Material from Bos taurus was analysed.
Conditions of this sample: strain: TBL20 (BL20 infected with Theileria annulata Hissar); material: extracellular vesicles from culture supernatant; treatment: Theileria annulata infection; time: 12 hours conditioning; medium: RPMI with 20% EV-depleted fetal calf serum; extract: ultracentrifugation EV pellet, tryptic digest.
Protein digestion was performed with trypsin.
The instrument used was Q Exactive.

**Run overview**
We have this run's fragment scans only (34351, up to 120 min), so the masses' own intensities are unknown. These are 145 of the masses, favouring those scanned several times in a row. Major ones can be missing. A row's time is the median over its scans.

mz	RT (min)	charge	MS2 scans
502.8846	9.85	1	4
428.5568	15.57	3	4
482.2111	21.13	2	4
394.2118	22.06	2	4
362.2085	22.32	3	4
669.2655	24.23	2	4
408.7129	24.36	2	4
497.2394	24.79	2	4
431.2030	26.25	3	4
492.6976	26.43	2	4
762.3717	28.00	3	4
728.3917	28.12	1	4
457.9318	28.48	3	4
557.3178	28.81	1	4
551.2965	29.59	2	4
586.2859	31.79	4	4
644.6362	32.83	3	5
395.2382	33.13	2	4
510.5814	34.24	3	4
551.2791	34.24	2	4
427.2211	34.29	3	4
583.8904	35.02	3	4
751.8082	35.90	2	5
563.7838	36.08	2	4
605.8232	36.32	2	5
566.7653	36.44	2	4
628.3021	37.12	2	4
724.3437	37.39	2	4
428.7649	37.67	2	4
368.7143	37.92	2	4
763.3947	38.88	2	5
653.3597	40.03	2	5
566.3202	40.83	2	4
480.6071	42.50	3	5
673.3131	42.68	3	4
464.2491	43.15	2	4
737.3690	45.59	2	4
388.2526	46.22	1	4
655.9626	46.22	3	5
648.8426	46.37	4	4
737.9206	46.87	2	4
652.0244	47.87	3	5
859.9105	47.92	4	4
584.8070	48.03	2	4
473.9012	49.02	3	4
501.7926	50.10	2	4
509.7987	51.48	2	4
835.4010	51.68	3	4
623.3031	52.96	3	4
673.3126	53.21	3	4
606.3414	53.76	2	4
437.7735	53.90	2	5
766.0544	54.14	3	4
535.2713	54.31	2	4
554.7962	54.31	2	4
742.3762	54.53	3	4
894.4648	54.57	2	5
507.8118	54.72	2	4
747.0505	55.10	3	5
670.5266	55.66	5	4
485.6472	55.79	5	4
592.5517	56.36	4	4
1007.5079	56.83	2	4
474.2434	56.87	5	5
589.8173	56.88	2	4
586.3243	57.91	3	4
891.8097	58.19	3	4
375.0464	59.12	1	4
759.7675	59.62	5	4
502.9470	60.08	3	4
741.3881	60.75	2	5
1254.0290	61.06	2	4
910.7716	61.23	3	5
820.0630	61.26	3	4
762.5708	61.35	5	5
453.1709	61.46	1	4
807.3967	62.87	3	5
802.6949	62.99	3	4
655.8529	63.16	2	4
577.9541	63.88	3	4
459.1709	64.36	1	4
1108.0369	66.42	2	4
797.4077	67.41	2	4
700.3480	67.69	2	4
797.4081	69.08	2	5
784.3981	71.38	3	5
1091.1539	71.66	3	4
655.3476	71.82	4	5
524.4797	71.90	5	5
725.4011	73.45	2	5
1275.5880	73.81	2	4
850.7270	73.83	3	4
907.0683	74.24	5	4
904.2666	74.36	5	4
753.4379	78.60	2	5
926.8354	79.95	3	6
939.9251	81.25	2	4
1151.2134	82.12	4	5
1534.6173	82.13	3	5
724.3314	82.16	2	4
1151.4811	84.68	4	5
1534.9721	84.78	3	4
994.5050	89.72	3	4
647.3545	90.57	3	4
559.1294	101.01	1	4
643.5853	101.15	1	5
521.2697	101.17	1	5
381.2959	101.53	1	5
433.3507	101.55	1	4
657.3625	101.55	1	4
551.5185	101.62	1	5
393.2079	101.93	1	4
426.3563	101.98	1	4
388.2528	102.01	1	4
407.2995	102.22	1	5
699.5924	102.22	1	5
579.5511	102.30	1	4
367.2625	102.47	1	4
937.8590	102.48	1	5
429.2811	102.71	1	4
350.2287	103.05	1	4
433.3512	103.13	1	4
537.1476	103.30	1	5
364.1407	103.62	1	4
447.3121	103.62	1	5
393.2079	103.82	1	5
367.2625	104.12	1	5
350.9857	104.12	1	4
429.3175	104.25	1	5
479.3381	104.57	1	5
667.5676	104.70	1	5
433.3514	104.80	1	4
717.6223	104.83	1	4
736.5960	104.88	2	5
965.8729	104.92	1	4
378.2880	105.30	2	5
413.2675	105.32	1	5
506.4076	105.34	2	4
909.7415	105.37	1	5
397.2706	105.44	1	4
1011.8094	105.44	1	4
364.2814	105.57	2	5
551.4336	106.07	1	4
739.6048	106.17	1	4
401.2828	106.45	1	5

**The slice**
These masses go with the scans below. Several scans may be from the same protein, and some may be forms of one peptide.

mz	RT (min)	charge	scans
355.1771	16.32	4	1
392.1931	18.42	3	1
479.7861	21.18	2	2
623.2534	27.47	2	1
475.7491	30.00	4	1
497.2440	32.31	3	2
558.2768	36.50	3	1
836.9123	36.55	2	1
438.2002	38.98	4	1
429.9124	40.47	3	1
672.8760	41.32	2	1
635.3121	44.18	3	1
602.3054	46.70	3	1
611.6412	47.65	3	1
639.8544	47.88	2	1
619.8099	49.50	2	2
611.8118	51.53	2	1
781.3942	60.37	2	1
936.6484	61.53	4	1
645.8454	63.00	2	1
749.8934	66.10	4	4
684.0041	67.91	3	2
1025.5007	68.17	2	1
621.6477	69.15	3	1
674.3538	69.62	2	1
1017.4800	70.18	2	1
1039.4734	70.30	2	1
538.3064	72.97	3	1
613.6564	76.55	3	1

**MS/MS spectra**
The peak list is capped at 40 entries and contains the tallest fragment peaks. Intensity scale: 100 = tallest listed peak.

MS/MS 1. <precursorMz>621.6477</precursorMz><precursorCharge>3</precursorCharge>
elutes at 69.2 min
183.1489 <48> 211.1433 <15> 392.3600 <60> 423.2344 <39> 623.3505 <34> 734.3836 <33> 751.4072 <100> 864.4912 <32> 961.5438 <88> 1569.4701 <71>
Possible sequences:
#1 MENAELDVPIQSIFTR - 90%
Marked peaks:
183.1489 <48>(internal PI-28) 211.1433 <15>(internal PI) 392.3600 <60>(n/a) 423.2344 <39>(y3) 623.3505 <34>(y5) 734.3836 <33>(y6-17) 751.4072 <100>(y6) 864.4912 <32>(y7) 961.5438 <88>(y8) 1569.4701 <71>(n/a)

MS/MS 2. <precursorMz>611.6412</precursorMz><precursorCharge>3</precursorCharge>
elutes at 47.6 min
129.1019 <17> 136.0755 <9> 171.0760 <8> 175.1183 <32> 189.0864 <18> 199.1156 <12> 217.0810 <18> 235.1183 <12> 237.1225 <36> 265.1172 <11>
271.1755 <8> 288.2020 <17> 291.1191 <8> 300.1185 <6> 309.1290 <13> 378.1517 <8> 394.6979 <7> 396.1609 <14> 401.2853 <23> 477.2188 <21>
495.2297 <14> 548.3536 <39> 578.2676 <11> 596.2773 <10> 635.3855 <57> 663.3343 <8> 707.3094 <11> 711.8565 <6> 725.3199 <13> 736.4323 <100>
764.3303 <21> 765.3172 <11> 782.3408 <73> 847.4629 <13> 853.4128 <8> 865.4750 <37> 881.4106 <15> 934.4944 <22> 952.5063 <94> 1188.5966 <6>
Possible sequences:
#1 NGHSVTEGVSETSFLIR - 99%
Marked peaks:
129.1019 <17>(n/a) 136.0755 <9>(n/a) 171.0760 <8>(internal TS-18) 175.1183 <32>(y1) 189.0864 <18>(internal TS) 199.1156 <12>(n/a) 217.0810 <18>(internal SE) 235.1183 <12>(n/a) 237.1225 <36>(n/a) 265.1172 <11>(n/a)
271.1755 <8>(y2-17) 288.2020 <17>(y2) 291.1191 <8>(b3-18) 300.1185 <6>(n/a) 309.1290 <13>(b3) 378.1517 <8>(b4-18) 394.6979 <7>(n/a) 396.1609 <14>(b4) 401.2853 <23>(y3) 477.2188 <21>(b5-18)
495.2297 <14>(b5) 548.3536 <39>(y4) 578.2676 <11>(b6-18) 596.2773 <10>(b6) 635.3855 <57>(y5) 663.3343 <8>(n/a) 707.3094 <11>(b7-18) 711.8565 <6>(n/a) 725.3199 <13>(b7) 736.4323 <100>(y6)
764.3303 <21>(b8-18) 765.3172 <11>(b8-17) 782.3408 <73>(b8) 847.4629 <13>(y7-18) 853.4128 <8>(a9) 865.4750 <37>(y7) 881.4106 <15>(b9) 934.4944 <22>(y8-18) 952.5063 <94>(y8) 1188.5966 <6>(n/a)

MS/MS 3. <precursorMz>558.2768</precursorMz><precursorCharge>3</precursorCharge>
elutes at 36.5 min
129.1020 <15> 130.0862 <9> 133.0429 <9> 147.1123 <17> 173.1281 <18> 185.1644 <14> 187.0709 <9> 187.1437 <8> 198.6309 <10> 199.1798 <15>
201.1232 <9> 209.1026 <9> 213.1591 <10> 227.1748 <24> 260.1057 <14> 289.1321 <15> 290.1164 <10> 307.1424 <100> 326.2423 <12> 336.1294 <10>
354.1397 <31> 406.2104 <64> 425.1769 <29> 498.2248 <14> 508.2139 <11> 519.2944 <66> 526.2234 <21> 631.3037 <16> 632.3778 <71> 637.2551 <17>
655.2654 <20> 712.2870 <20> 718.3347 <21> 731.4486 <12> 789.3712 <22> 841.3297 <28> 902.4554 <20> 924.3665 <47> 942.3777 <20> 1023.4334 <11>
Possible sequences:
#1 SEHATEGETVILVC(cam)K - 99%
Marked peaks:
129.1020 <15>(y1-18) 130.0862 <9>(y1-17) 133.0429 <9>(imm. C(cam)) 147.1123 <17>(y1) 173.1281 <18>(internal TV-28) 185.1644 <14>(internal VI-28) 187.0709 <9>(internal EG) 187.1437 <8>(n/a) 198.6309 <10>(n/a) 199.1798 <15>(internal IL-28)
201.1232 <9>(internal TV) 209.1026 <9>(internal HA) 213.1591 <10>(internal VI) 227.1748 <24>(internal IL) 260.1057 <14>(internal VC(cam)) 289.1321 <15>(y2-18) 290.1164 <10>(y2-17) 307.1424 <100>(y2) 326.2423 <12>(internal VIL) 336.1294 <10>(b3-18)
354.1397 <31>(b3) 406.2104 <64>(y3) 425.1769 <29>(b4) 498.2248 <14>(n/a) 508.2139 <11>(b5-18) 519.2944 <66>(y4) 526.2234 <21>(b5) 631.3037 <16>(n/a) 632.3778 <71>(y5) 637.2551 <17>(b6-18)
655.2654 <20>(b6) 712.2870 <20>(b7) 718.3347 <21>(n/a) 731.4486 <12>(y6) 789.3712 <22>(n/a) 841.3297 <28>(b8) 902.4554 <20>(n/a) 924.3665 <47>(b9-18) 942.3777 <20>(b9) 1023.4334 <11>(b10-18)
Probably mixed in: LTLASPEETR [z=2] - 631.3037 y5 | 718.3347 y6 | 789.3712 y7 | 902.4554 y8

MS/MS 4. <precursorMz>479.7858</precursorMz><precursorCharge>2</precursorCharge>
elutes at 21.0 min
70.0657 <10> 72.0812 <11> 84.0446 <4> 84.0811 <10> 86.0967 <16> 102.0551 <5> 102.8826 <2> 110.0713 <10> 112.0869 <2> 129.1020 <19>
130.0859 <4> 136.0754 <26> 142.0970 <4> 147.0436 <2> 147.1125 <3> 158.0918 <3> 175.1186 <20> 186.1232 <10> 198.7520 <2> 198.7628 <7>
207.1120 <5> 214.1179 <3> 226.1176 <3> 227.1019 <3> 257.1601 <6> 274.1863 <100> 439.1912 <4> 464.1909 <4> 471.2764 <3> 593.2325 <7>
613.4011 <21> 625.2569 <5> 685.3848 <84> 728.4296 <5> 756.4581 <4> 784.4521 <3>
Possible sequences:
#1 KAKVEEVR - 35%
#2 KAGIESVVR - 25%
Another sequence also explains some of the peaks.
Marked peaks (top candidate):
70.0657 <10>(n/a) 72.0812 <11>(imm. V) 84.0446 <4>(imm. E-18) 84.0811 <10>(imm. K-17) 86.0967 <16>(n/a) 102.0551 <5>(imm. E) 102.8826 <2>(n/a) 110.0713 <10>(n/a) 112.0869 <2>(imm. R-17) 129.1020 <19>(n/a)
130.0859 <4>(n/a) 136.0754 <26>(n/a) 142.0970 <4>(n/a) 147.0436 <2>(n/a) 147.1125 <3>(n/a) 158.0918 <3>(y1-17) 175.1186 <20>(y1) 186.1232 <10>(n/a) 198.7520 <2>(n/a) 198.7628 <7>(n/a)
207.1120 <5>(n/a) 214.1179 <3>(n/a) 226.1176 <3>(n/a) 227.1019 <3>(n/a) 257.1601 <6>(y2-17) 274.1863 <100>(y2) 439.1912 <4>(n/a) 464.1909 <4>(n/a) 471.2764 <3>(precursor-17^2+) 593.2325 <7>(n/a)
613.4011 <21>(n/a) 625.2569 <5>(n/a) 685.3848 <84>(b6) 728.4296 <5>(n/a) 756.4581 <4>(a7) 784.4521 <3>(b7)

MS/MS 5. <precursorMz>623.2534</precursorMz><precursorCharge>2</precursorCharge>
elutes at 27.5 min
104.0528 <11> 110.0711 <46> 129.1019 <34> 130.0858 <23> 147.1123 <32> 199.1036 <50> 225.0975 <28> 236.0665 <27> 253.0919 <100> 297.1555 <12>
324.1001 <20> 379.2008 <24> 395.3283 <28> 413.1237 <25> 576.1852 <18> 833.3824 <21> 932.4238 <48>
Possible sequences:
#1 DHC(cam)YYQTMK - 99%
Marked peaks:
104.0528 <11>(imm. M) 110.0711 <46>(imm. H) 129.1019 <34>(y1-18) 130.0858 <23>(y1-17) 147.1123 <32>(y1) 199.1036 <50>(n/a) 225.0975 <28>(a2) 236.0665 <27>(n/a) 253.0919 <100>(b2) 297.1555 <12>(n/a)
324.1001 <20>(internal C(cam)Y) 379.2008 <24>(y3) 395.3283 <28>(n/a) 413.1237 <25>(b3) 576.1852 <18>(b4) 833.3824 <21>(y6) 932.4238 <48>(n/a)

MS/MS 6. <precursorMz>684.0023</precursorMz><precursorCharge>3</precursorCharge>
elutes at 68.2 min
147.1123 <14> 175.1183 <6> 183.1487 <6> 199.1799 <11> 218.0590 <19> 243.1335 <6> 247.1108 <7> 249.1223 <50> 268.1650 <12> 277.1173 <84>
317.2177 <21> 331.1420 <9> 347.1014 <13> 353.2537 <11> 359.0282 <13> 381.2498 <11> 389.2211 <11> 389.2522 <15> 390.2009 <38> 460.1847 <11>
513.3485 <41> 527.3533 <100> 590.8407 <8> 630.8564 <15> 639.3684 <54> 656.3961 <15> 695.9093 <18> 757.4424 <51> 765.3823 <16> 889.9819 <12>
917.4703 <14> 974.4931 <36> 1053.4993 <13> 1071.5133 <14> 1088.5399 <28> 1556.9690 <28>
Possible sequences:
#1 FELLGC(cam)ELNGC(cam)TEPLGLK - 99%
Marked peaks:
147.1123 <14>(y1) 175.1183 <6>(n/a) 183.1487 <6>(n/a) 199.1799 <11>(n/a) 218.0590 <19>(internal GC(cam)) 243.1335 <6>(internal EL) 247.1108 <7>(n/a) 249.1223 <50>(a2) 268.1650 <12>(internal PLG) 277.1173 <84>(b2)
317.2177 <21>(y3) 331.1420 <9>(internal LGC(cam)) 347.1014 <13>(internal GC(cam)E) 353.2537 <11>(n/a) 359.0282 <13>(n/a) 381.2498 <11>(internal PLGL) 389.2211 <11>(n/a) 389.2522 <15>(n/a) 390.2009 <38>(b3) 460.1847 <11>(internal LGC(cam)E)
513.3485 <41>(n/a) 527.3533 <100>(y5) 590.8407 <8>(n/a) 630.8564 <15>(n/a) 639.3684 <54>(y6-17) 656.3961 <15>(y6) 695.9093 <18>(n/a) 757.4424 <51>(y7) 765.3823 <16>(n/a) 889.9819 <12>(n/a)
917.4703 <14>(y8) 974.4931 <36>(y9) 1053.4993 <13>(n/a) 1071.5133 <14>(y10-17) 1088.5399 <28>(y10) 1556.9690 <28>(n/a)

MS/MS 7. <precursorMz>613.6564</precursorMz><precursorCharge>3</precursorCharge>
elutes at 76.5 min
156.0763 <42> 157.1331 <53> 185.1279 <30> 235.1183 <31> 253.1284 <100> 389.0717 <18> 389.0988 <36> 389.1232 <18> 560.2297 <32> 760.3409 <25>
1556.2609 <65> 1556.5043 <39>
Possible sequences:
#1 ALAGVVNAQALASIFC(cam)PH - 90%
Marked peaks:
156.0763 <42>(y1) 157.1331 <53>(a2) 185.1279 <30>(b2) 235.1183 <31>(y2-18) 253.1284 <100>(y2) 389.0717 <18>(n/a) 389.0988 <36>(n/a) 389.1232 <18>(n/a) 560.2297 <32>(y4) 760.3409 <25>(y6)
1556.2609 <65>(n/a) 1556.5043 <39>(n/a)

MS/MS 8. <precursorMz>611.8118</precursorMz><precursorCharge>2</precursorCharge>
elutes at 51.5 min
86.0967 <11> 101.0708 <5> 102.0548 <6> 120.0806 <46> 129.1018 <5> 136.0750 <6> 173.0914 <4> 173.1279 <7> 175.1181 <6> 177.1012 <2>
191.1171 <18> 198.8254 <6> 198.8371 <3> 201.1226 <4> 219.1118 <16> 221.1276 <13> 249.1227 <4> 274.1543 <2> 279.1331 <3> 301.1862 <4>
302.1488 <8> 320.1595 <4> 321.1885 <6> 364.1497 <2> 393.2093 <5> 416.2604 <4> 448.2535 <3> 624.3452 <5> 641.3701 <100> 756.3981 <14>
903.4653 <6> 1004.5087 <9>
Possible sequences:
#1 FATFDPQGALR - 99%
Marked peaks:
86.0967 <11>(imm. L/I) 101.0708 <5>(imm. Q) 102.0548 <6>(n/a) 120.0806 <46>(imm. F) 129.1018 <5>(n/a) 136.0750 <6>(n/a) 173.0914 <4>(internal AT) 173.1279 <7>(n/a) 175.1181 <6>(y1) 177.1012 <2>(n/a)
191.1171 <18>(a2) 198.8254 <6>(n/a) 198.8371 <3>(n/a) 201.1226 <4>(n/a) 219.1118 <16>(b2) 221.1276 <13>(internal TF-28) 249.1227 <4>(internal TF) 274.1543 <2>(n/a) 279.1331 <3>(n/a) 301.1862 <4>(n/a)
302.1488 <8>(b3-18) 320.1595 <4>(b3) 321.1885 <6>(y6^2+) 364.1497 <2>(internal TFD) 393.2093 <5>(n/a) 416.2604 <4>(y4) 448.2535 <3>(n/a) 624.3452 <5>(y6-17) 641.3701 <100>(y6) 756.3981 <14>(y7)
903.4653 <6>(y8) 1004.5087 <9>(y9)

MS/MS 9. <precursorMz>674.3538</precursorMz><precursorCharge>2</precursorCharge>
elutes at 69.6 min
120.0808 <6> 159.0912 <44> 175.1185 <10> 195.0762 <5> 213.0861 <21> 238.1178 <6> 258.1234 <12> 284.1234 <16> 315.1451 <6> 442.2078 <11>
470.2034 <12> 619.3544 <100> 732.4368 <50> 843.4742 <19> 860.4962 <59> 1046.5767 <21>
Possible sequences:
#1 ETAWQLPLFSR - 99%
Marked peaks:
120.0808 <6>(imm. F) 159.0912 <44>(imm. W) 175.1185 <10>(y1) 195.0762 <5>(n/a) 213.0861 <21>(b2-18) 238.1178 <6>(n/a) 258.1234 <12>(internal AW) 284.1234 <16>(b3-18) 315.1451 <6>(internal WQ) 442.2078 <11>(n/a)
470.2034 <12>(b4-18) 619.3544 <100>(y5) 732.4368 <50>(y6) 843.4742 <19>(y7-17) 860.4962 <59>(y7) 1046.5767 <21>(y8)

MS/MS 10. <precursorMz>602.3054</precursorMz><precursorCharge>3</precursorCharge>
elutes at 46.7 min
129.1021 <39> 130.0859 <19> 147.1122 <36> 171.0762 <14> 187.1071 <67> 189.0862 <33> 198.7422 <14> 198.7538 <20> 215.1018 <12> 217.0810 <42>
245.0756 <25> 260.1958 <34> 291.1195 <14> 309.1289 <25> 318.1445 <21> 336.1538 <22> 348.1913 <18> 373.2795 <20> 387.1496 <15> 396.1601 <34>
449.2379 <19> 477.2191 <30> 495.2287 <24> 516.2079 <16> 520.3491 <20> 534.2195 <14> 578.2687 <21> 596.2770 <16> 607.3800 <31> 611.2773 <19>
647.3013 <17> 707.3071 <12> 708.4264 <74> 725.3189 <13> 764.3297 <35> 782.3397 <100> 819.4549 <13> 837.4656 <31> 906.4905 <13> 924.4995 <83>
Possible sequences:
#1 NGHSVTEGVSETSFLIK - 99%
Marked peaks:
129.1021 <39>(y1-18) 130.0859 <19>(y1-17) 147.1122 <36>(y1) 171.0762 <14>(internal TS-18) 187.1071 <67>(internal SV) 189.0862 <33>(internal TS) 198.7422 <14>(n/a) 198.7538 <20>(n/a) 215.1018 <12>(n/a) 217.0810 <42>(internal SE)
245.0756 <25>(n/a) 260.1958 <34>(y2) 291.1195 <14>(b3-18) 309.1289 <25>(b3) 318.1445 <21>(internal TSF-18) 336.1538 <22>(internal TSF) 348.1913 <18>(internal SFL) 373.2795 <20>(y3) 387.1496 <15>(n/a) 396.1601 <34>(b4)
449.2379 <19>(internal TSFL) 477.2191 <30>(b5-18) 495.2287 <24>(b5) 516.2079 <16>(n/a) 520.3491 <20>(y4) 534.2195 <14>(n/a) 578.2687 <21>(b6-18) 596.2770 <16>(b6) 607.3800 <31>(y5) 611.2773 <19>(n/a)
647.3013 <17>(n/a) 707.3071 <12>(b7-18) 708.4264 <74>(y6) 725.3189 <13>(b7) 764.3297 <35>(b8-18) 782.3397 <100>(b8) 819.4549 <13>(y7-18) 837.4656 <31>(y7) 906.4905 <13>(y8-18) 924.4995 <83>(y8)

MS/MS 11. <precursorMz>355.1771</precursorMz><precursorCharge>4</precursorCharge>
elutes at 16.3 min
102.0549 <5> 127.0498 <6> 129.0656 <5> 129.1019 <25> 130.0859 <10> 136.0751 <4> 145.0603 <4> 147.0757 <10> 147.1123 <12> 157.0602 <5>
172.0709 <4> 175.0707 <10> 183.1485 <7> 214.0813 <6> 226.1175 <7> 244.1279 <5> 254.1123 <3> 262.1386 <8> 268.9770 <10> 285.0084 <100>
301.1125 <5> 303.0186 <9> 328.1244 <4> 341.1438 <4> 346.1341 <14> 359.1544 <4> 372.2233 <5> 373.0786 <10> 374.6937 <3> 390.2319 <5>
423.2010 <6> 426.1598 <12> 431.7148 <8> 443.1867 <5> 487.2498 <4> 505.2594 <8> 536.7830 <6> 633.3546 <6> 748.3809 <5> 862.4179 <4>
Possible sequences:
#1 SSGNPLNDKDKDK - 99%
Marked peaks:
102.0549 <5>(n/a) 127.0498 <6>(internal SG-18) 129.0656 <5>(n/a) 129.1019 <25>(y1-18) 130.0859 <10>(y1-17) 136.0751 <4>(n/a) 145.0603 <4>(internal SG) 147.0757 <10>(a2) 147.1123 <12>(y1) 157.0602 <5>(b2-18)
172.0709 <4>(internal GN) 175.0707 <10>(b2) 183.1485 <7>(n/a) 214.0813 <6>(b3-18) 226.1175 <7>(n/a) 244.1279 <5>(y2-18) 254.1123 <3>(n/a) 262.1386 <8>(y2) 268.9770 <10>(n/a) 285.0084 <100>(n/a)
301.1125 <5>(n/a) 303.0186 <9>(n/a) 328.1244 <4>(b4-18) 341.1438 <4>(n/a) 346.1341 <14>(b4) 359.1544 <4>(internal DKD) 372.2233 <5>(y3-18) 373.0786 <10>(n/a) 374.6937 <3>(y6^2+) 390.2319 <5>(y3)
423.2010 <6>(y7-17^2+) 426.1598 <12>(b5-17) 431.7148 <8>(y7^2+) 443.1867 <5>(b5) 487.2498 <4>(y4-18) 505.2594 <8>(y4) 536.7830 <6>(y9^2+) 633.3546 <6>(y5) 748.3809 <5>(y6) 862.4179 <4>(y7)

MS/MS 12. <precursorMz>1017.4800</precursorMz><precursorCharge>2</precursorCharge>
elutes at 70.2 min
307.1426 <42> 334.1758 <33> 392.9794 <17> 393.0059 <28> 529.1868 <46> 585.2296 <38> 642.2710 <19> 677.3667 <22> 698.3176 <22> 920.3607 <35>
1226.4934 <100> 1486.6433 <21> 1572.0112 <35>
Possible sequences:
#1 IGYLTFLPSDNDIYDC(cam)K - 90%
Marked peaks:
307.1426 <42>(y2) 334.1758 <33>(b3) 392.9794 <17>(n/a) 393.0059 <28>(n/a) 529.1868 <46>(internal PSDND) 585.2296 <38>(y4) 642.2710 <19>(internal PSDNDI) 677.3667 <22>(b6-18) 698.3176 <22>(y5) 920.3607 <35>(n/a)
1226.4934 <100>(y10) 1486.6433 <21>(y12) 1572.0112 <35>(n/a)

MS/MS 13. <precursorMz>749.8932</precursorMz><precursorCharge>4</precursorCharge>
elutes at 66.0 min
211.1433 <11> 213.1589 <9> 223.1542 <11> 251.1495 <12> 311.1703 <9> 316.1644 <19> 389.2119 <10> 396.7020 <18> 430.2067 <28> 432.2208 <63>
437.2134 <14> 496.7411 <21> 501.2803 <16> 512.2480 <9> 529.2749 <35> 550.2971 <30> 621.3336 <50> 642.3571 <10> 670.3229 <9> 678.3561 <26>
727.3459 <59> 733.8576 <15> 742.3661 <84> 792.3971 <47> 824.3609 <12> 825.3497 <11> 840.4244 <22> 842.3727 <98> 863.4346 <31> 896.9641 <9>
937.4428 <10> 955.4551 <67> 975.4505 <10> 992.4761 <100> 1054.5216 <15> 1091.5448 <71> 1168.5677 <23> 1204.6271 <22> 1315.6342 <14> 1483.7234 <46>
Possible sequences: unassigned
Some peaks fit a peptide that may have been co-isolated: HIADLAGNAEVILPVPAFNVINGGSHAGNK [z=4] - 251.1495 b2 | 389.2119 y4 | 437.2134 b4 | 550.2971 b5 | 621.3336 b6 | 670.3229 y7 | 678.3561 b7 | 727.3459 y8 | 792.3971 b8 | 863.4346 b9 | 992.4761 b10 | 1091.5448 b11 | 1204.6271 b12

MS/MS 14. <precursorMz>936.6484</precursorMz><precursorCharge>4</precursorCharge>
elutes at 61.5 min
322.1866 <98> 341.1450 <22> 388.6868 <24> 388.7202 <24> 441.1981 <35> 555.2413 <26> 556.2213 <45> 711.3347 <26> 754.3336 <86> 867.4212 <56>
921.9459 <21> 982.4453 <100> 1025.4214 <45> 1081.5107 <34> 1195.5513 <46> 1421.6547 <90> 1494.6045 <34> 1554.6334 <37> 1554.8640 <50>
Possible sequences:
#1 GDAC(cam)KDDFDQDKVPDIDDIC(cam)PENVDISETDFR - 90%
Marked peaks:
322.1866 <98>(y2) 341.1450 <22>(internal PEN) 388.6868 <24>(n/a) 388.7202 <24>(n/a) 441.1981 <35>(internal PDID) 555.2413 <26>(internal PENVD) 556.2213 <45>(internal PDIDD) 711.3347 <26>(y12^2+) 754.3336 <86>(y6) 867.4212 <56>(y7)
921.9459 <21>(n/a) 982.4453 <100>(y8) 1025.4214 <45>(b18^2+) 1081.5107 <34>(y9) 1195.5513 <46>(y10) 1421.6547 <90>(y12) 1494.6045 <34>(b13) 1554.6334 <37>(n/a) 1554.8640 <50>(n/a)

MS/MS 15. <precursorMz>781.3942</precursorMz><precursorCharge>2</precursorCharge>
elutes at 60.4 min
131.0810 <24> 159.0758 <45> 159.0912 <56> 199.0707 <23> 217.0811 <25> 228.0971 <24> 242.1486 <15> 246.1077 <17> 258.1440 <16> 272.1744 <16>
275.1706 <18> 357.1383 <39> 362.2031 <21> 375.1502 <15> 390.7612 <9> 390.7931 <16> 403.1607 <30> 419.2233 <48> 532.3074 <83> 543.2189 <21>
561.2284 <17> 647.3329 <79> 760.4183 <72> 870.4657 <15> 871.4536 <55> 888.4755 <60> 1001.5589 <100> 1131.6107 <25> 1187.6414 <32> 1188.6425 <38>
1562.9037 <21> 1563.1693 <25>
Possible sequences:
#1 SASEWLQIDLGSQK - 99%
Marked peaks:
131.0810 <24>(a2) 159.0758 <45>(b2) 159.0912 <56>(imm. W) 199.0707 <23>(internal SE-18) 217.0811 <25>(internal SE) 228.0971 <24>(b3-18) 242.1486 <15>(internal LQ) 246.1077 <17>(b3) 258.1440 <16>(y2-17) 272.1744 <16>(n/a)
275.1706 <18>(y2) 357.1383 <39>(b4-18) 362.2031 <21>(y3) 375.1502 <15>(b4) 390.7612 <9>(n/a) 390.7931 <16>(n/a) 403.1607 <30>(internal SEW) 419.2233 <48>(y4) 532.3074 <83>(y5) 543.2189 <21>(b5-18)
561.2284 <17>(b5) 647.3329 <79>(y6) 760.4183 <72>(y7) 870.4657 <15>(y8-18) 871.4536 <55>(y8-17) 888.4755 <60>(y8) 1001.5589 <100>(y9) 1131.6107 <25>(n/a) 1187.6414 <32>(y10) 1188.6425 <38>(y10 isotope)
1562.9037 <21>(n/a) 1563.1693 <25>(n/a)

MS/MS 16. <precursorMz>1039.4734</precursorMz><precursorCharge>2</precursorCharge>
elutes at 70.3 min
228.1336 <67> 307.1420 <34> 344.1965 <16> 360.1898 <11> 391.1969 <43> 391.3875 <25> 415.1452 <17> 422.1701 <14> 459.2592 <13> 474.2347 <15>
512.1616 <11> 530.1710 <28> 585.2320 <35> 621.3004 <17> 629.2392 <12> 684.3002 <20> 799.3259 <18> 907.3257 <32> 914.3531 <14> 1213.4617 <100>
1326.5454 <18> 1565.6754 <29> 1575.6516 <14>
Possible sequences:
#1 INYLTFLPSDDDVYDC(cam)K - 99%
Marked peaks:
228.1336 <67>(b2) 307.1420 <34>(y2) 344.1965 <16>(n/a) 360.1898 <11>(n/a) 391.1969 <43>(b3) 391.3875 <25>(n/a) 415.1452 <17>(internal PSDD) 422.1701 <14>(y3) 459.2592 <13>(internal TFLP) 474.2347 <15>(n/a)
512.1616 <11>(n/a) 530.1710 <28>(internal PSDDD) 585.2320 <35>(y4) 621.3004 <17>(n/a) 629.2392 <12>(internal PSDDDV) 684.3002 <20>(y5) 799.3259 <18>(y6) 907.3257 <32>(n/a) 914.3531 <14>(y7) 1213.4617 <100>(y10)
1326.5454 <18>(y11) 1565.6754 <29>(n/a) 1575.6516 <14>(n/a)

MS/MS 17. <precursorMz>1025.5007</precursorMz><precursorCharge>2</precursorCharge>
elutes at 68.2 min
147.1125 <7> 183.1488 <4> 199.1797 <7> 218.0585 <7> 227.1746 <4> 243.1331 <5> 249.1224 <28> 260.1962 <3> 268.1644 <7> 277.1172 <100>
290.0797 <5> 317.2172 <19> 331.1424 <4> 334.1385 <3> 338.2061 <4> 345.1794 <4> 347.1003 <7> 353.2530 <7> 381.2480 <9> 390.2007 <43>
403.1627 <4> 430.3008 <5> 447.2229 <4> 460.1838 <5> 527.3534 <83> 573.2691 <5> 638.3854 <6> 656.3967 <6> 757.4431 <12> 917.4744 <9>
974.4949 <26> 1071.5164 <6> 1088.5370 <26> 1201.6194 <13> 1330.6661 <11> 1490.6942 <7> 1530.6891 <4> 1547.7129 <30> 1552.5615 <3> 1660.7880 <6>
Same neutral mass as scan 6, at another charge and at about the same time. Recurring here: that scan's y1, y3, y5, y6, y7, y8, y9 and y10.
Possible sequences:
#1 FELLGC(cam)ELNGC(cam)TEPLGLK - 99%
Marked peaks:
147.1125 <7>(y1) 183.1488 <4>(n/a) 199.1797 <7>(internal LL-28) 218.0585 <7>(internal GC(cam)) 227.1746 <4>(internal LL) 243.1331 <5>(internal EL) 249.1224 <28>(a2) 260.1962 <3>(y2) 268.1644 <7>(internal PLG) 277.1172 <100>(b2)
290.0797 <5>(internal C(cam)E) 317.2172 <19>(y3) 331.1424 <4>(internal LGC(cam)) 334.1385 <3>(n/a) 338.2061 <4>(n/a) 345.1794 <4>(n/a) 347.1003 <7>(internal GC(cam)E) 353.2530 <7>(n/a) 381.2480 <9>(internal PLGL) 390.2007 <43>(b3)
403.1627 <4>(internal C(cam)EL) 430.3008 <5>(y4) 447.2229 <4>(n/a) 460.1838 <5>(internal LGC(cam)E) 527.3534 <83>(y5) 573.2691 <5>(n/a) 638.3854 <6>(y6-18) 656.3967 <6>(y6) 757.4431 <12>(y7) 917.4744 <9>(y8)
974.4949 <26>(y9) 1071.5164 <6>(y10-17) 1088.5370 <26>(y10) 1201.6194 <13>(y11) 1330.6661 <11>(y12) 1490.6942 <7>(y13) 1530.6891 <4>(y14-17) 1547.7129 <30>(y14) 1552.5615 <3>(n/a) 1660.7880 <6>(y15)

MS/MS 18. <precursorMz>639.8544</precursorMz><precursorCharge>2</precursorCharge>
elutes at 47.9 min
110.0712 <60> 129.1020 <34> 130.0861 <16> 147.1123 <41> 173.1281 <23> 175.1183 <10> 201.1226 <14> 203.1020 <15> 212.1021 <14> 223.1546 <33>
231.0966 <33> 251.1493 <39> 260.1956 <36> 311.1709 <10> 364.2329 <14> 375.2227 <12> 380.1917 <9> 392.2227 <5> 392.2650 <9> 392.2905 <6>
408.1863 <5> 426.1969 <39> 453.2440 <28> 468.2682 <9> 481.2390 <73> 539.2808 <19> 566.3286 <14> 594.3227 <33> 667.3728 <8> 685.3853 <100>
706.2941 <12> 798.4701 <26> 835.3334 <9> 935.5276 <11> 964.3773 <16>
Possible sequences:
#1 TELHIPNVDLK - 99%
Marked peaks:
110.0712 <60>(imm. H) 129.1020 <34>(y1-18) 130.0861 <16>(y1-17) 147.1123 <41>(y1) 173.1281 <23>(n/a) 175.1183 <10>(n/a) 201.1226 <14>(n/a) 203.1020 <15>(a2) 212.1021 <14>(internal PN) 223.1546 <33>(internal LH-28)
231.0966 <33>(b2) 251.1493 <39>(internal LH) 260.1956 <36>(y2) 311.1709 <10>(internal PNV) 364.2329 <14>(internal LHI) 375.2227 <12>(y3) 380.1917 <9>(internal ELH) 392.2227 <5>(n/a) 392.2650 <9>(n/a) 392.2905 <6>(n/a)
408.1863 <5>(n/a) 426.1969 <39>(internal PNVD) 453.2440 <28>(a4) 468.2682 <9>(y8^2+) 481.2390 <73>(b4) 539.2808 <19>(internal PNVDL) 566.3286 <14>(a5) 594.3227 <33>(b5) 667.3728 <8>(y6-18) 685.3853 <100>(y6)
706.2941 <12>(n/a) 798.4701 <26>(y7) 835.3334 <9>(n/a) 935.5276 <11>(y8) 964.3773 <16>(n/a)

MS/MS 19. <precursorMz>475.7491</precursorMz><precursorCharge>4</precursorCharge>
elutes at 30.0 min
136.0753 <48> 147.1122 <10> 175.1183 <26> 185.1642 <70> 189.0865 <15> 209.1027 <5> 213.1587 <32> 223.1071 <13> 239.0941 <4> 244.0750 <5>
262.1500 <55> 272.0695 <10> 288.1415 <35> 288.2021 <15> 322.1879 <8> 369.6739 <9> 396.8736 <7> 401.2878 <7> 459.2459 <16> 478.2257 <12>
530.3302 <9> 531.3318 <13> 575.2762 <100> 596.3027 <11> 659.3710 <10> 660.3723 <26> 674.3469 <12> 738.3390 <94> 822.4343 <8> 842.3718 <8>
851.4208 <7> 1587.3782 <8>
Possible sequences: no reliable match

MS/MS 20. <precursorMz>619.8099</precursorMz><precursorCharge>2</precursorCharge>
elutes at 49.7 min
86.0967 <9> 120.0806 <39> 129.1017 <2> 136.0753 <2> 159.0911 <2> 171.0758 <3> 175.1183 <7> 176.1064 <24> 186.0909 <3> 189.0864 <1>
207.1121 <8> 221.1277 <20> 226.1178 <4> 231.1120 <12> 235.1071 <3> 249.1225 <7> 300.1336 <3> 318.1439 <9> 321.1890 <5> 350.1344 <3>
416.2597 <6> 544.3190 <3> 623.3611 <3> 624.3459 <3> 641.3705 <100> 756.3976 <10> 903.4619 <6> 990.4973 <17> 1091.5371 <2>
Possible sequences:
#1 FTSFDPQGALR - 99%
Marked peaks:
86.0967 <9>(imm. L/I) 120.0806 <39>(imm. F) 129.1017 <2>(n/a) 136.0753 <2>(n/a) 159.0911 <2>(n/a) 171.0758 <3>(internal TS-18) 175.1183 <7>(y1) 176.1064 <24>(n/a) 186.0909 <3>(n/a) 189.0864 <1>(internal TS)
207.1121 <8>(internal SF-28) 221.1277 <20>(a2) 226.1178 <4>(internal PQ) 231.1120 <12>(b2-18) 235.1071 <3>(internal SF) 249.1225 <7>(b2) 300.1336 <3>(n/a) 318.1439 <9>(b3-18) 321.1890 <5>(y6^2+) 350.1344 <3>(internal SFD)
416.2597 <6>(y4) 544.3190 <3>(y5) 623.3611 <3>(n/a) 624.3459 <3>(y6-17) 641.3705 <100>(y6) 756.3976 <10>(y7) 903.4619 <6>(y8) 990.4973 <17>(y9) 1091.5371 <2>(y10)

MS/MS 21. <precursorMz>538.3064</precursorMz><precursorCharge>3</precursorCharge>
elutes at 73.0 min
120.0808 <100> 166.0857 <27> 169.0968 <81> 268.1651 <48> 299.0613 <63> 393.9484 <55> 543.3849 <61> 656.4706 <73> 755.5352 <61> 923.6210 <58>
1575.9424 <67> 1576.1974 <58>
Possible sequences:
#1 NSGSC(cam)LAPAVIIGLLK - 90%
Marked peaks:
120.0808 <100>(n/a) 166.0857 <27>(n/a) 169.0968 <81>(n/a) 268.1651 <48>(internal PAV) 299.0613 <63>(n/a) 393.9484 <55>(n/a) 543.3849 <61>(y5) 656.4706 <73>(y6) 755.5352 <61>(y7) 923.6210 <58>(y9)
1575.9424 <67>(n/a) 1576.1974 <58>(n/a)

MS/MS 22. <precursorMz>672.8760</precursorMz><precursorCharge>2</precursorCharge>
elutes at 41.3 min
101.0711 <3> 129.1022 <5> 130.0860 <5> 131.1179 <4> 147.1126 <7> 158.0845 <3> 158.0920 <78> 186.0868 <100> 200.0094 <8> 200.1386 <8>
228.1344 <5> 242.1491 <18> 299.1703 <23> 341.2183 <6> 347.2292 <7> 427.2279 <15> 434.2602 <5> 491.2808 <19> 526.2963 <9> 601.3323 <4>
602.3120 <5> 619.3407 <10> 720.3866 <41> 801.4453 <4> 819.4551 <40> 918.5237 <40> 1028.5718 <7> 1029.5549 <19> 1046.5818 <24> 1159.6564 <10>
Possible sequences:
#1 (cam)-GAIQVVTQGSSLK - 75%
Marked peaks:
101.0711 <3>(imm. Q) 129.1022 <5>(y1-18) 130.0860 <5>(y1-17) 131.1179 <4>(n/a) 147.1126 <7>(y1) 158.0845 <3>(n/a) 158.0920 <78>(a2) 186.0868 <100>(b2) 200.0094 <8>(n/a) 200.1386 <8>(internal QV-28)
228.1344 <5>(internal QV) 242.1491 <18>(internal IQ) 299.1703 <23>(b3) 341.2183 <6>(internal IQV) 347.2292 <7>(y3) 427.2279 <15>(b4) 434.2602 <5>(y4) 491.2808 <19>(y5) 526.2963 <9>(b5) 601.3323 <4>(y6-18)
602.3120 <5>(y6-17) 619.3407 <10>(y6) 720.3866 <41>(y7) 801.4453 <4>(y8-18) 819.4551 <40>(y8) 918.5237 <40>(y9) 1028.5718 <7>(y10-18) 1029.5549 <19>(y10-17) 1046.5818 <24>(y10) 1159.6564 <10>(y11)

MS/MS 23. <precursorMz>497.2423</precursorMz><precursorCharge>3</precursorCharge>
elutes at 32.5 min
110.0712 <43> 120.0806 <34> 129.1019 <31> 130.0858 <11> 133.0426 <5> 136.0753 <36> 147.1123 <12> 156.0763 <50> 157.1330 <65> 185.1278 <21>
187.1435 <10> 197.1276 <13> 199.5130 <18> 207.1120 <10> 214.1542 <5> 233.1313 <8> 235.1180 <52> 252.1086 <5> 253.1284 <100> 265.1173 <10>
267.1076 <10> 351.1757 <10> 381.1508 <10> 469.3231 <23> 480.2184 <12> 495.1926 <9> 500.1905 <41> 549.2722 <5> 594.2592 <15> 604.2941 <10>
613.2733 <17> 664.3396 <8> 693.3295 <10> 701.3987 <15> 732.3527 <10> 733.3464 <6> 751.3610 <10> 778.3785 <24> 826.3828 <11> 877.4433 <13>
Possible sequences:
#1 ALVNHENVISC(cam)PH - 99%
Marked peaks:
110.0712 <43>(imm. H) 120.0806 <34>(n/a) 129.1019 <31>(n/a) 130.0858 <11>(n/a) 133.0426 <5>(imm. C(cam)) 136.0753 <36>(n/a) 147.1123 <12>(n/a) 156.0763 <50>(y1) 157.1330 <65>(a2) 185.1278 <21>(b2)
187.1435 <10>(n/a) 197.1276 <13>(n/a) 199.5130 <18>(n/a) 207.1120 <10>(n/a) 214.1542 <5>(n/a) 233.1313 <8>(n/a) 235.1180 <52>(y2-18) 252.1086 <5>(internal NH) 253.1284 <100>(y2) 265.1173 <10>(n/a)
267.1076 <10>(internal HE) 351.1757 <10>(internal VNH) 381.1508 <10>(internal NHE) 469.3231 <23>(n/a) 480.2184 <12>(internal VNHE) 495.1926 <9>(internal NHEN) 500.1905 <41>(y4) 549.2722 <5>(n/a) 594.2592 <15>(n/a) 604.2941 <10>(n/a)
613.2733 <17>(y5) 664.3396 <8>(b6) 693.3295 <10>(n/a) 701.3987 <15>(n/a) 732.3527 <10>(n/a) 733.3464 <6>(n/a) 751.3610 <10>(n/a) 778.3785 <24>(b7) 826.3828 <11>(y7) 877.4433 <13>(b8)

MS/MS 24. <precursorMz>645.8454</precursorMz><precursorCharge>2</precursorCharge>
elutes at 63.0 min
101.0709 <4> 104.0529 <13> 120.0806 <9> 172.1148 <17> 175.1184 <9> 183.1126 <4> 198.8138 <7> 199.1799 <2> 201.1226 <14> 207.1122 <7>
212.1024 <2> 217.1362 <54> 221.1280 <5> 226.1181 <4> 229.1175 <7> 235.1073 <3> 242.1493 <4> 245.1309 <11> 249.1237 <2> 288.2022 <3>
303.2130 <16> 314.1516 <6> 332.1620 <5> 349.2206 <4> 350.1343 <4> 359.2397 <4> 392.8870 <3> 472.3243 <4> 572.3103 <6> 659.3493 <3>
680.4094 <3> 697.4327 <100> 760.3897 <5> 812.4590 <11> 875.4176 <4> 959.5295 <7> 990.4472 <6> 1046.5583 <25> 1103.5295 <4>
Possible sequences:
#1 MLSFDPQLALR - 99%
Marked peaks:
101.0709 <4>(imm. Q) 104.0529 <13>(imm. M) 120.0806 <9>(imm. F) 172.1148 <17>(n/a) 175.1184 <9>(y1) 183.1126 <4>(internal LS-18) 198.8138 <7>(n/a) 199.1799 <2>(n/a) 201.1226 <14>(internal LS) 207.1122 <7>(internal SF-28)
212.1024 <2>(n/a) 217.1362 <54>(a2) 221.1280 <5>(n/a) 226.1181 <4>(internal PQ) 229.1175 <7>(n/a) 235.1073 <3>(internal SF) 242.1493 <4>(internal QL) 245.1309 <11>(b2) 249.1237 <2>(n/a) 288.2022 <3>(y2)
303.2130 <16>(n/a) 314.1516 <6>(b3-18) 332.1620 <5>(b3) 349.2206 <4>(y6^2+) 350.1343 <4>(internal SFD) 359.2397 <4>(y3) 392.8870 <3>(n/a) 472.3243 <4>(y4) 572.3103 <6>(n/a) 659.3493 <3>(n/a)
680.4094 <3>(y6-17) 697.4327 <100>(y6) 760.3897 <5>(n/a) 812.4590 <11>(y7) 875.4176 <4>(n/a) 959.5295 <7>(y8) 990.4472 <6>(n/a) 1046.5583 <25>(y9) 1103.5295 <4>(n/a)
Probably mixed in: EVLLQTFLDDTSPGDKR [z=3] - 229.1175 b2 | 303.2130 y2 | 572.3103 y5 | 659.3493 y6 | 760.3897 y7 | 875.4176 y8 | 990.4472 y9 | 1103.5295 y10

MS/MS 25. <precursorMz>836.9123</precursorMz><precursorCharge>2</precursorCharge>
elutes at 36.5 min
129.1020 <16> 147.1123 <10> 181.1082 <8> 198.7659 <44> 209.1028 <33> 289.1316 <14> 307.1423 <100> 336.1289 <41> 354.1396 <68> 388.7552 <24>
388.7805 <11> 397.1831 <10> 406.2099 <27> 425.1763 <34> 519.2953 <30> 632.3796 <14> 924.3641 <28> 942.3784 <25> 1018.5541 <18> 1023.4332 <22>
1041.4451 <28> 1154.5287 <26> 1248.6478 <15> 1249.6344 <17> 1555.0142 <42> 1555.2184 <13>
The same neutral mass as scan 3, at another charge and at about the same time. Recurring here: that scan's b3, b4, b9, y1, y2, y3, y4 and y5.
Possible sequences:
#1 SEHATEGETVILVC(cam)K - 99%
Marked peaks:
129.1020 <16>(y1-18) 147.1123 <10>(y1) 181.1082 <8>(internal HA-28) 198.7659 <44>(n/a) 209.1028 <33>(internal HA) 289.1316 <14>(y2-18) 307.1423 <100>(y2) 336.1289 <41>(b3-18) 354.1396 <68>(b3) 388.7552 <24>(n/a)
388.7805 <11>(n/a) 397.1831 <10>(a4) 406.2099 <27>(y3) 425.1763 <34>(b4) 519.2953 <30>(y4) 632.3796 <14>(y5) 924.3641 <28>(b9-18) 942.3784 <25>(b9) 1018.5541 <18>(y9) 1023.4332 <22>(b10-18)
1041.4451 <28>(b10) 1154.5287 <26>(b11) 1248.6478 <15>(y11) 1249.6344 <17>(n/a) 1555.0142 <42>(n/a) 1555.2184 <13>(n/a)

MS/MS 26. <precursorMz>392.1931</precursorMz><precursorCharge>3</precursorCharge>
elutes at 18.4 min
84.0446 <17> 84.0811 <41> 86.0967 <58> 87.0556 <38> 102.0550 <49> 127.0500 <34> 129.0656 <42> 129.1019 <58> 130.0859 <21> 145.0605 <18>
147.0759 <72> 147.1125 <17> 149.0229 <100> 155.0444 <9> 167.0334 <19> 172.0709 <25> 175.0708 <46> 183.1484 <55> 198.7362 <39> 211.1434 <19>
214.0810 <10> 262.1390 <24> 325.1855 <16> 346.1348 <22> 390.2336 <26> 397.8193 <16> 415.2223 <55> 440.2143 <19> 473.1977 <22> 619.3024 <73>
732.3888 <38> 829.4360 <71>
Compared with scan 11, this peptide measures about 243.12 Da lighter. The peaks in common include scan 11's b2, b4, y1, y2 and y3. Moved by the same mass, divided by the ion's charge: scan 11's y7 to 619.3024 (y5 here), y9^2+ to 415.2223 (y7^2+ here).
Possible sequences:
#1 SSGNPLNDKDK - 99%
Marked peaks:
84.0446 <17>(n/a) 84.0811 <41>(imm. K-17) 86.0967 <58>(imm. L/I) 87.0556 <38>(imm. N) 102.0550 <49>(n/a) 127.0500 <34>(internal SG-18) 129.0656 <42>(n/a) 129.1019 <58>(y1-18) 130.0859 <21>(y1-17) 145.0605 <18>(internal SG)
147.0759 <72>(a2) 147.1125 <17>(y1) 149.0229 <100>(n/a) 155.0444 <9>(n/a) 167.0334 <19>(n/a) 172.0709 <25>(internal GN) 175.0708 <46>(b2) 183.1484 <55>(internal PL-28) 198.7362 <39>(n/a) 211.1434 <19>(internal PL)
214.0810 <10>(b3-18) 262.1390 <24>(y2) 325.1855 <16>(internal NPL) 346.1348 <22>(b4) 390.2336 <26>(y3) 397.8193 <16>(n/a) 415.2223 <55>(y7^2+) 440.2143 <19>(internal PLND) 473.1977 <22>(internal NDKD) 619.3024 <73>(y5)
732.3888 <38>(y6) 829.4360 <71>(y7)

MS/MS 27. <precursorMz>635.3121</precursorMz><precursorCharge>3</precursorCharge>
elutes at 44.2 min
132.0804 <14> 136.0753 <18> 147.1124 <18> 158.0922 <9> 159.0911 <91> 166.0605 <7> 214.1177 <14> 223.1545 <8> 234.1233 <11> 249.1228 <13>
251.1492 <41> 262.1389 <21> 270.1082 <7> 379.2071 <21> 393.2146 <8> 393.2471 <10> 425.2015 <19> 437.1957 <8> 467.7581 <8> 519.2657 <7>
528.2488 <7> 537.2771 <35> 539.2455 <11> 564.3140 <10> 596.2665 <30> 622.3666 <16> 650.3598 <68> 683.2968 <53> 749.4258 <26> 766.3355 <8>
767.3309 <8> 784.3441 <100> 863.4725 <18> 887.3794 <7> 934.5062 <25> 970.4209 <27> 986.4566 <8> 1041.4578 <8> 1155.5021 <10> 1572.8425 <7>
Possible sequences:
#1 LHQTGIVNAWTSGNYDK - 99%
Marked peaks:
132.0804 <14>(n/a) 136.0753 <18>(imm. Y) 147.1124 <18>(y1) 158.0922 <9>(n/a) 159.0911 <91>(imm. W) 166.0605 <7>(n/a) 214.1177 <14>(internal VN) 223.1545 <8>(a2) 234.1233 <11>(n/a) 249.1228 <13>(n/a)
251.1492 <41>(b2) 262.1389 <21>(y2) 270.1082 <7>(n/a) 379.2071 <21>(b3) 393.2146 <8>(n/a) 393.2471 <10>(n/a) 425.2015 <19>(y3) 437.1957 <8>(n/a) 467.7581 <8>(b9^2+) 519.2657 <7>(b5-18)
528.2488 <7>(n/a) 537.2771 <35>(b5) 539.2455 <11>(y4) 564.3140 <10>(n/a) 596.2665 <30>(y5) 622.3666 <16>(a6) 650.3598 <68>(b6) 683.2968 <53>(y6) 749.4258 <26>(b7) 766.3355 <8>(y7-18)
767.3309 <8>(n/a) 784.3441 <100>(y7) 863.4725 <18>(b8) 887.3794 <7>(n/a) 934.5062 <25>(b9) 970.4209 <27>(y8) 986.4566 <8>(n/a) 1041.4578 <8>(y9) 1155.5021 <10>(y10) 1572.8425 <7>(n/a)

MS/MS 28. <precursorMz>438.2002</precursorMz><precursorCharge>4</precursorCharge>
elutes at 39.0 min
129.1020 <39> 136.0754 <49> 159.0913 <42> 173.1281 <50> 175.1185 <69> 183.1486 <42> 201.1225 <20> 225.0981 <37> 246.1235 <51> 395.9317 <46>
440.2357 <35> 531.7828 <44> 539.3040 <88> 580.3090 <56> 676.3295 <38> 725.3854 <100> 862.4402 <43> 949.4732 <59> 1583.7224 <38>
Possible sequences:
#1 GGDGC(cam)GSPLSHWVQHR - 99%
Marked peaks:
129.1020 <39>(n/a) 136.0754 <49>(n/a) 159.0913 <42>(imm. W) 173.1281 <50>(internal LS-28) 175.1185 <69>(y1) 183.1486 <42>(n/a) 201.1225 <20>(internal LS) 225.0981 <37>(internal SH) 246.1235 <51>(n/a) 395.9317 <46>(n/a)
440.2357 <35>(y3) 531.7828 <44>(y8^2+) 539.3040 <88>(y4) 580.3090 <56>(y9^2+) 676.3295 <38>(n/a) 725.3854 <100>(y5) 862.4402 <43>(y6) 949.4732 <59>(y7) 1583.7224 <38>(n/a)

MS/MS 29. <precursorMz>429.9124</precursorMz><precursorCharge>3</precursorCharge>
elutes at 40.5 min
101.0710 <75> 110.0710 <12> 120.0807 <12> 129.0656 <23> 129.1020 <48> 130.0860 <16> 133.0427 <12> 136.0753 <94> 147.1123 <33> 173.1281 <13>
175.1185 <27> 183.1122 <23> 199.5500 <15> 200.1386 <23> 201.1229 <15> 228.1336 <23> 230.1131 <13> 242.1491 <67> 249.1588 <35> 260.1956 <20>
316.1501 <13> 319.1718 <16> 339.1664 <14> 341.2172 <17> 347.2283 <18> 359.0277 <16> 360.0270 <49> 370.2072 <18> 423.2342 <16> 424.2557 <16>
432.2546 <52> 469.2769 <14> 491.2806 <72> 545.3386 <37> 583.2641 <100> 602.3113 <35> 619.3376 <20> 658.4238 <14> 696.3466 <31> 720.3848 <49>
Possible sequences:
#1 GAIQVVTQGSSLK - 99%
Marked peaks:
101.0710 <75>(a2) 110.0710 <12>(n/a) 120.0807 <12>(n/a) 129.0656 <23>(b2) 129.1020 <48>(y1-18) 130.0860 <16>(y1-17) 133.0427 <12>(n/a) 136.0753 <94>(n/a) 147.1123 <33>(y1) 173.1281 <13>(n/a)
175.1185 <27>(n/a) 183.1122 <23>(n/a) 199.5500 <15>(n/a) 200.1386 <23>(n/a) 201.1229 <15>(n/a) 228.1336 <23>(n/a) 230.1131 <13>(n/a) 242.1491 <67>(b3) 249.1588 <35>(n/a) 260.1956 <20>(y2)
316.1501 <13>(n/a) 319.1718 <16>(n/a) 339.1664 <14>(n/a) 341.2172 <17>(internal IQV) 347.2283 <18>(y3) 359.0277 <16>(n/a) 360.0270 <49>(n/a) 370.2072 <18>(b4) 423.2342 <16>(n/a) 424.2557 <16>(n/a)
432.2546 <52>(n/a) 469.2769 <14>(b5) 491.2806 <72>(y5) 545.3386 <37>(n/a) 583.2641 <100>(n/a) 602.3113 <35>(y6-17) 619.3376 <20>(y6) 658.4238 <14>(n/a) 696.3466 <31>(n/a) 720.3848 <49>(y7)

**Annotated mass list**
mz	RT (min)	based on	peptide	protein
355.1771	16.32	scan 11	SSGNPLNDKDKDK	BSG
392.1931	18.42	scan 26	SSGNPLNDKDK	BSG
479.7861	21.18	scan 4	KAKVEEVR (only a guess)	-
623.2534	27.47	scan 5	DHC(cam)YYQTMK	KLRJ1
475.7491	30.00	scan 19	no label	-
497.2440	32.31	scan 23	ALVNHENVISC(cam)PH	PHGDH
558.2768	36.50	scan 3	SEHATEGETVILVC(cam)K	BSG
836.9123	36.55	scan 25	SEHATEGETVILVC(cam)K	BSG
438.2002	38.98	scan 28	GGDGC(cam)GSPLSHWVQHR	KLRJ1
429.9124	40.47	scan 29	GAIQVVTQGSSLK	PHGDH
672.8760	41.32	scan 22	(cam)-GAIQVVTQGSSLK (uncertain)	PHGDH, if the peptide is right
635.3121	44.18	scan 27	LHQTGIVNAWTSGNYDK	MFGE8
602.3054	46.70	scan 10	NGHSVTEGVSETSFLIK	BoLA-DQA
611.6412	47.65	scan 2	NGHSVTEGVSETSFLIR	a variant or close relative of BoLA-DQA
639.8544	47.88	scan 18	TELHIPNVDLK	BSG
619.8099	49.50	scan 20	FTSFDPQGALR	BoLA-DQA
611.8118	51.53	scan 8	FATFDPQGALR	a variant or close relative of BoLA-DQA
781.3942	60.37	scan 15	SASEWLQIDLGSQK	MFGE8
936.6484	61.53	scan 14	GDAC(cam)KDDFDQDKVPDIDDIC(cam)PENVDISETDFR	THBS1
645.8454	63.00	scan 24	MLSFDPQLALR	a variant or close relative of BoLA-DQA
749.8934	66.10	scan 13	no label	-
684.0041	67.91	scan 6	FELLGC(cam)ELNGC(cam)TEPLGLK	MFGE8
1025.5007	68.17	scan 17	FELLGC(cam)ELNGC(cam)TEPLGLK	MFGE8
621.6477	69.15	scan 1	MENAELDVPIQSIFTR	THBS1
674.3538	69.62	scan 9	ETAWQLPLFSR	a variant or close relative of BoLA-DQA
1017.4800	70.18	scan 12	IGYLTFLPSDNDIYDC(cam)K	a variant or close relative of BoLA-DQA
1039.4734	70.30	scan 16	INYLTFLPSDDDVYDC(cam)K	BoLA-DQA
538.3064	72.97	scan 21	NSGSC(cam)LAPAVIIGLLK	PHGDH
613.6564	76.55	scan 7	ALAGVVNAQALASIFC(cam)PH	PHGDH

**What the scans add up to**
- Scans 1 and 14: 2 peptides of Thrombospondin-1 (THBS1, Q28178). These scans cover residues 174-189 and 927-958 of its 1170 residues.
- Scans 2, 8, 9, 10, 12, 16, 20 and 24: 8 peptides of MHC class II antigen (BoLA-DQA, A0A8T9EC34) or of its close relatives.
- Scans 3, 11, 18, 25 and 26: 4 peptides of Basigin (BSG, F6RFP6). These scans cover residues 162-176, 216-226 and 300-312 of its 320 residues.
- Scans 5 and 28: 2 peptides of Killer cell lectin-like receptor family J member 1 (KLRJ1, Q863I0). These scans cover residues 147-171 of its 275 residues.
- Scans 6, 15, 17 and 27: 3 peptides of Lactadherin (MFGE8, Q95114). These scans cover residues 147-163, 260-277 and 324-337 of its 427 residues.
- Scans 7, 21, 23 and 29: 4 peptides of D-3-phosphoglycerate dehydrogenase (PHGDH, Q5EAD2). These scans cover residues 271-283, 311-328 and 352-380 of its 533 residues. Scan 22 may belong here too.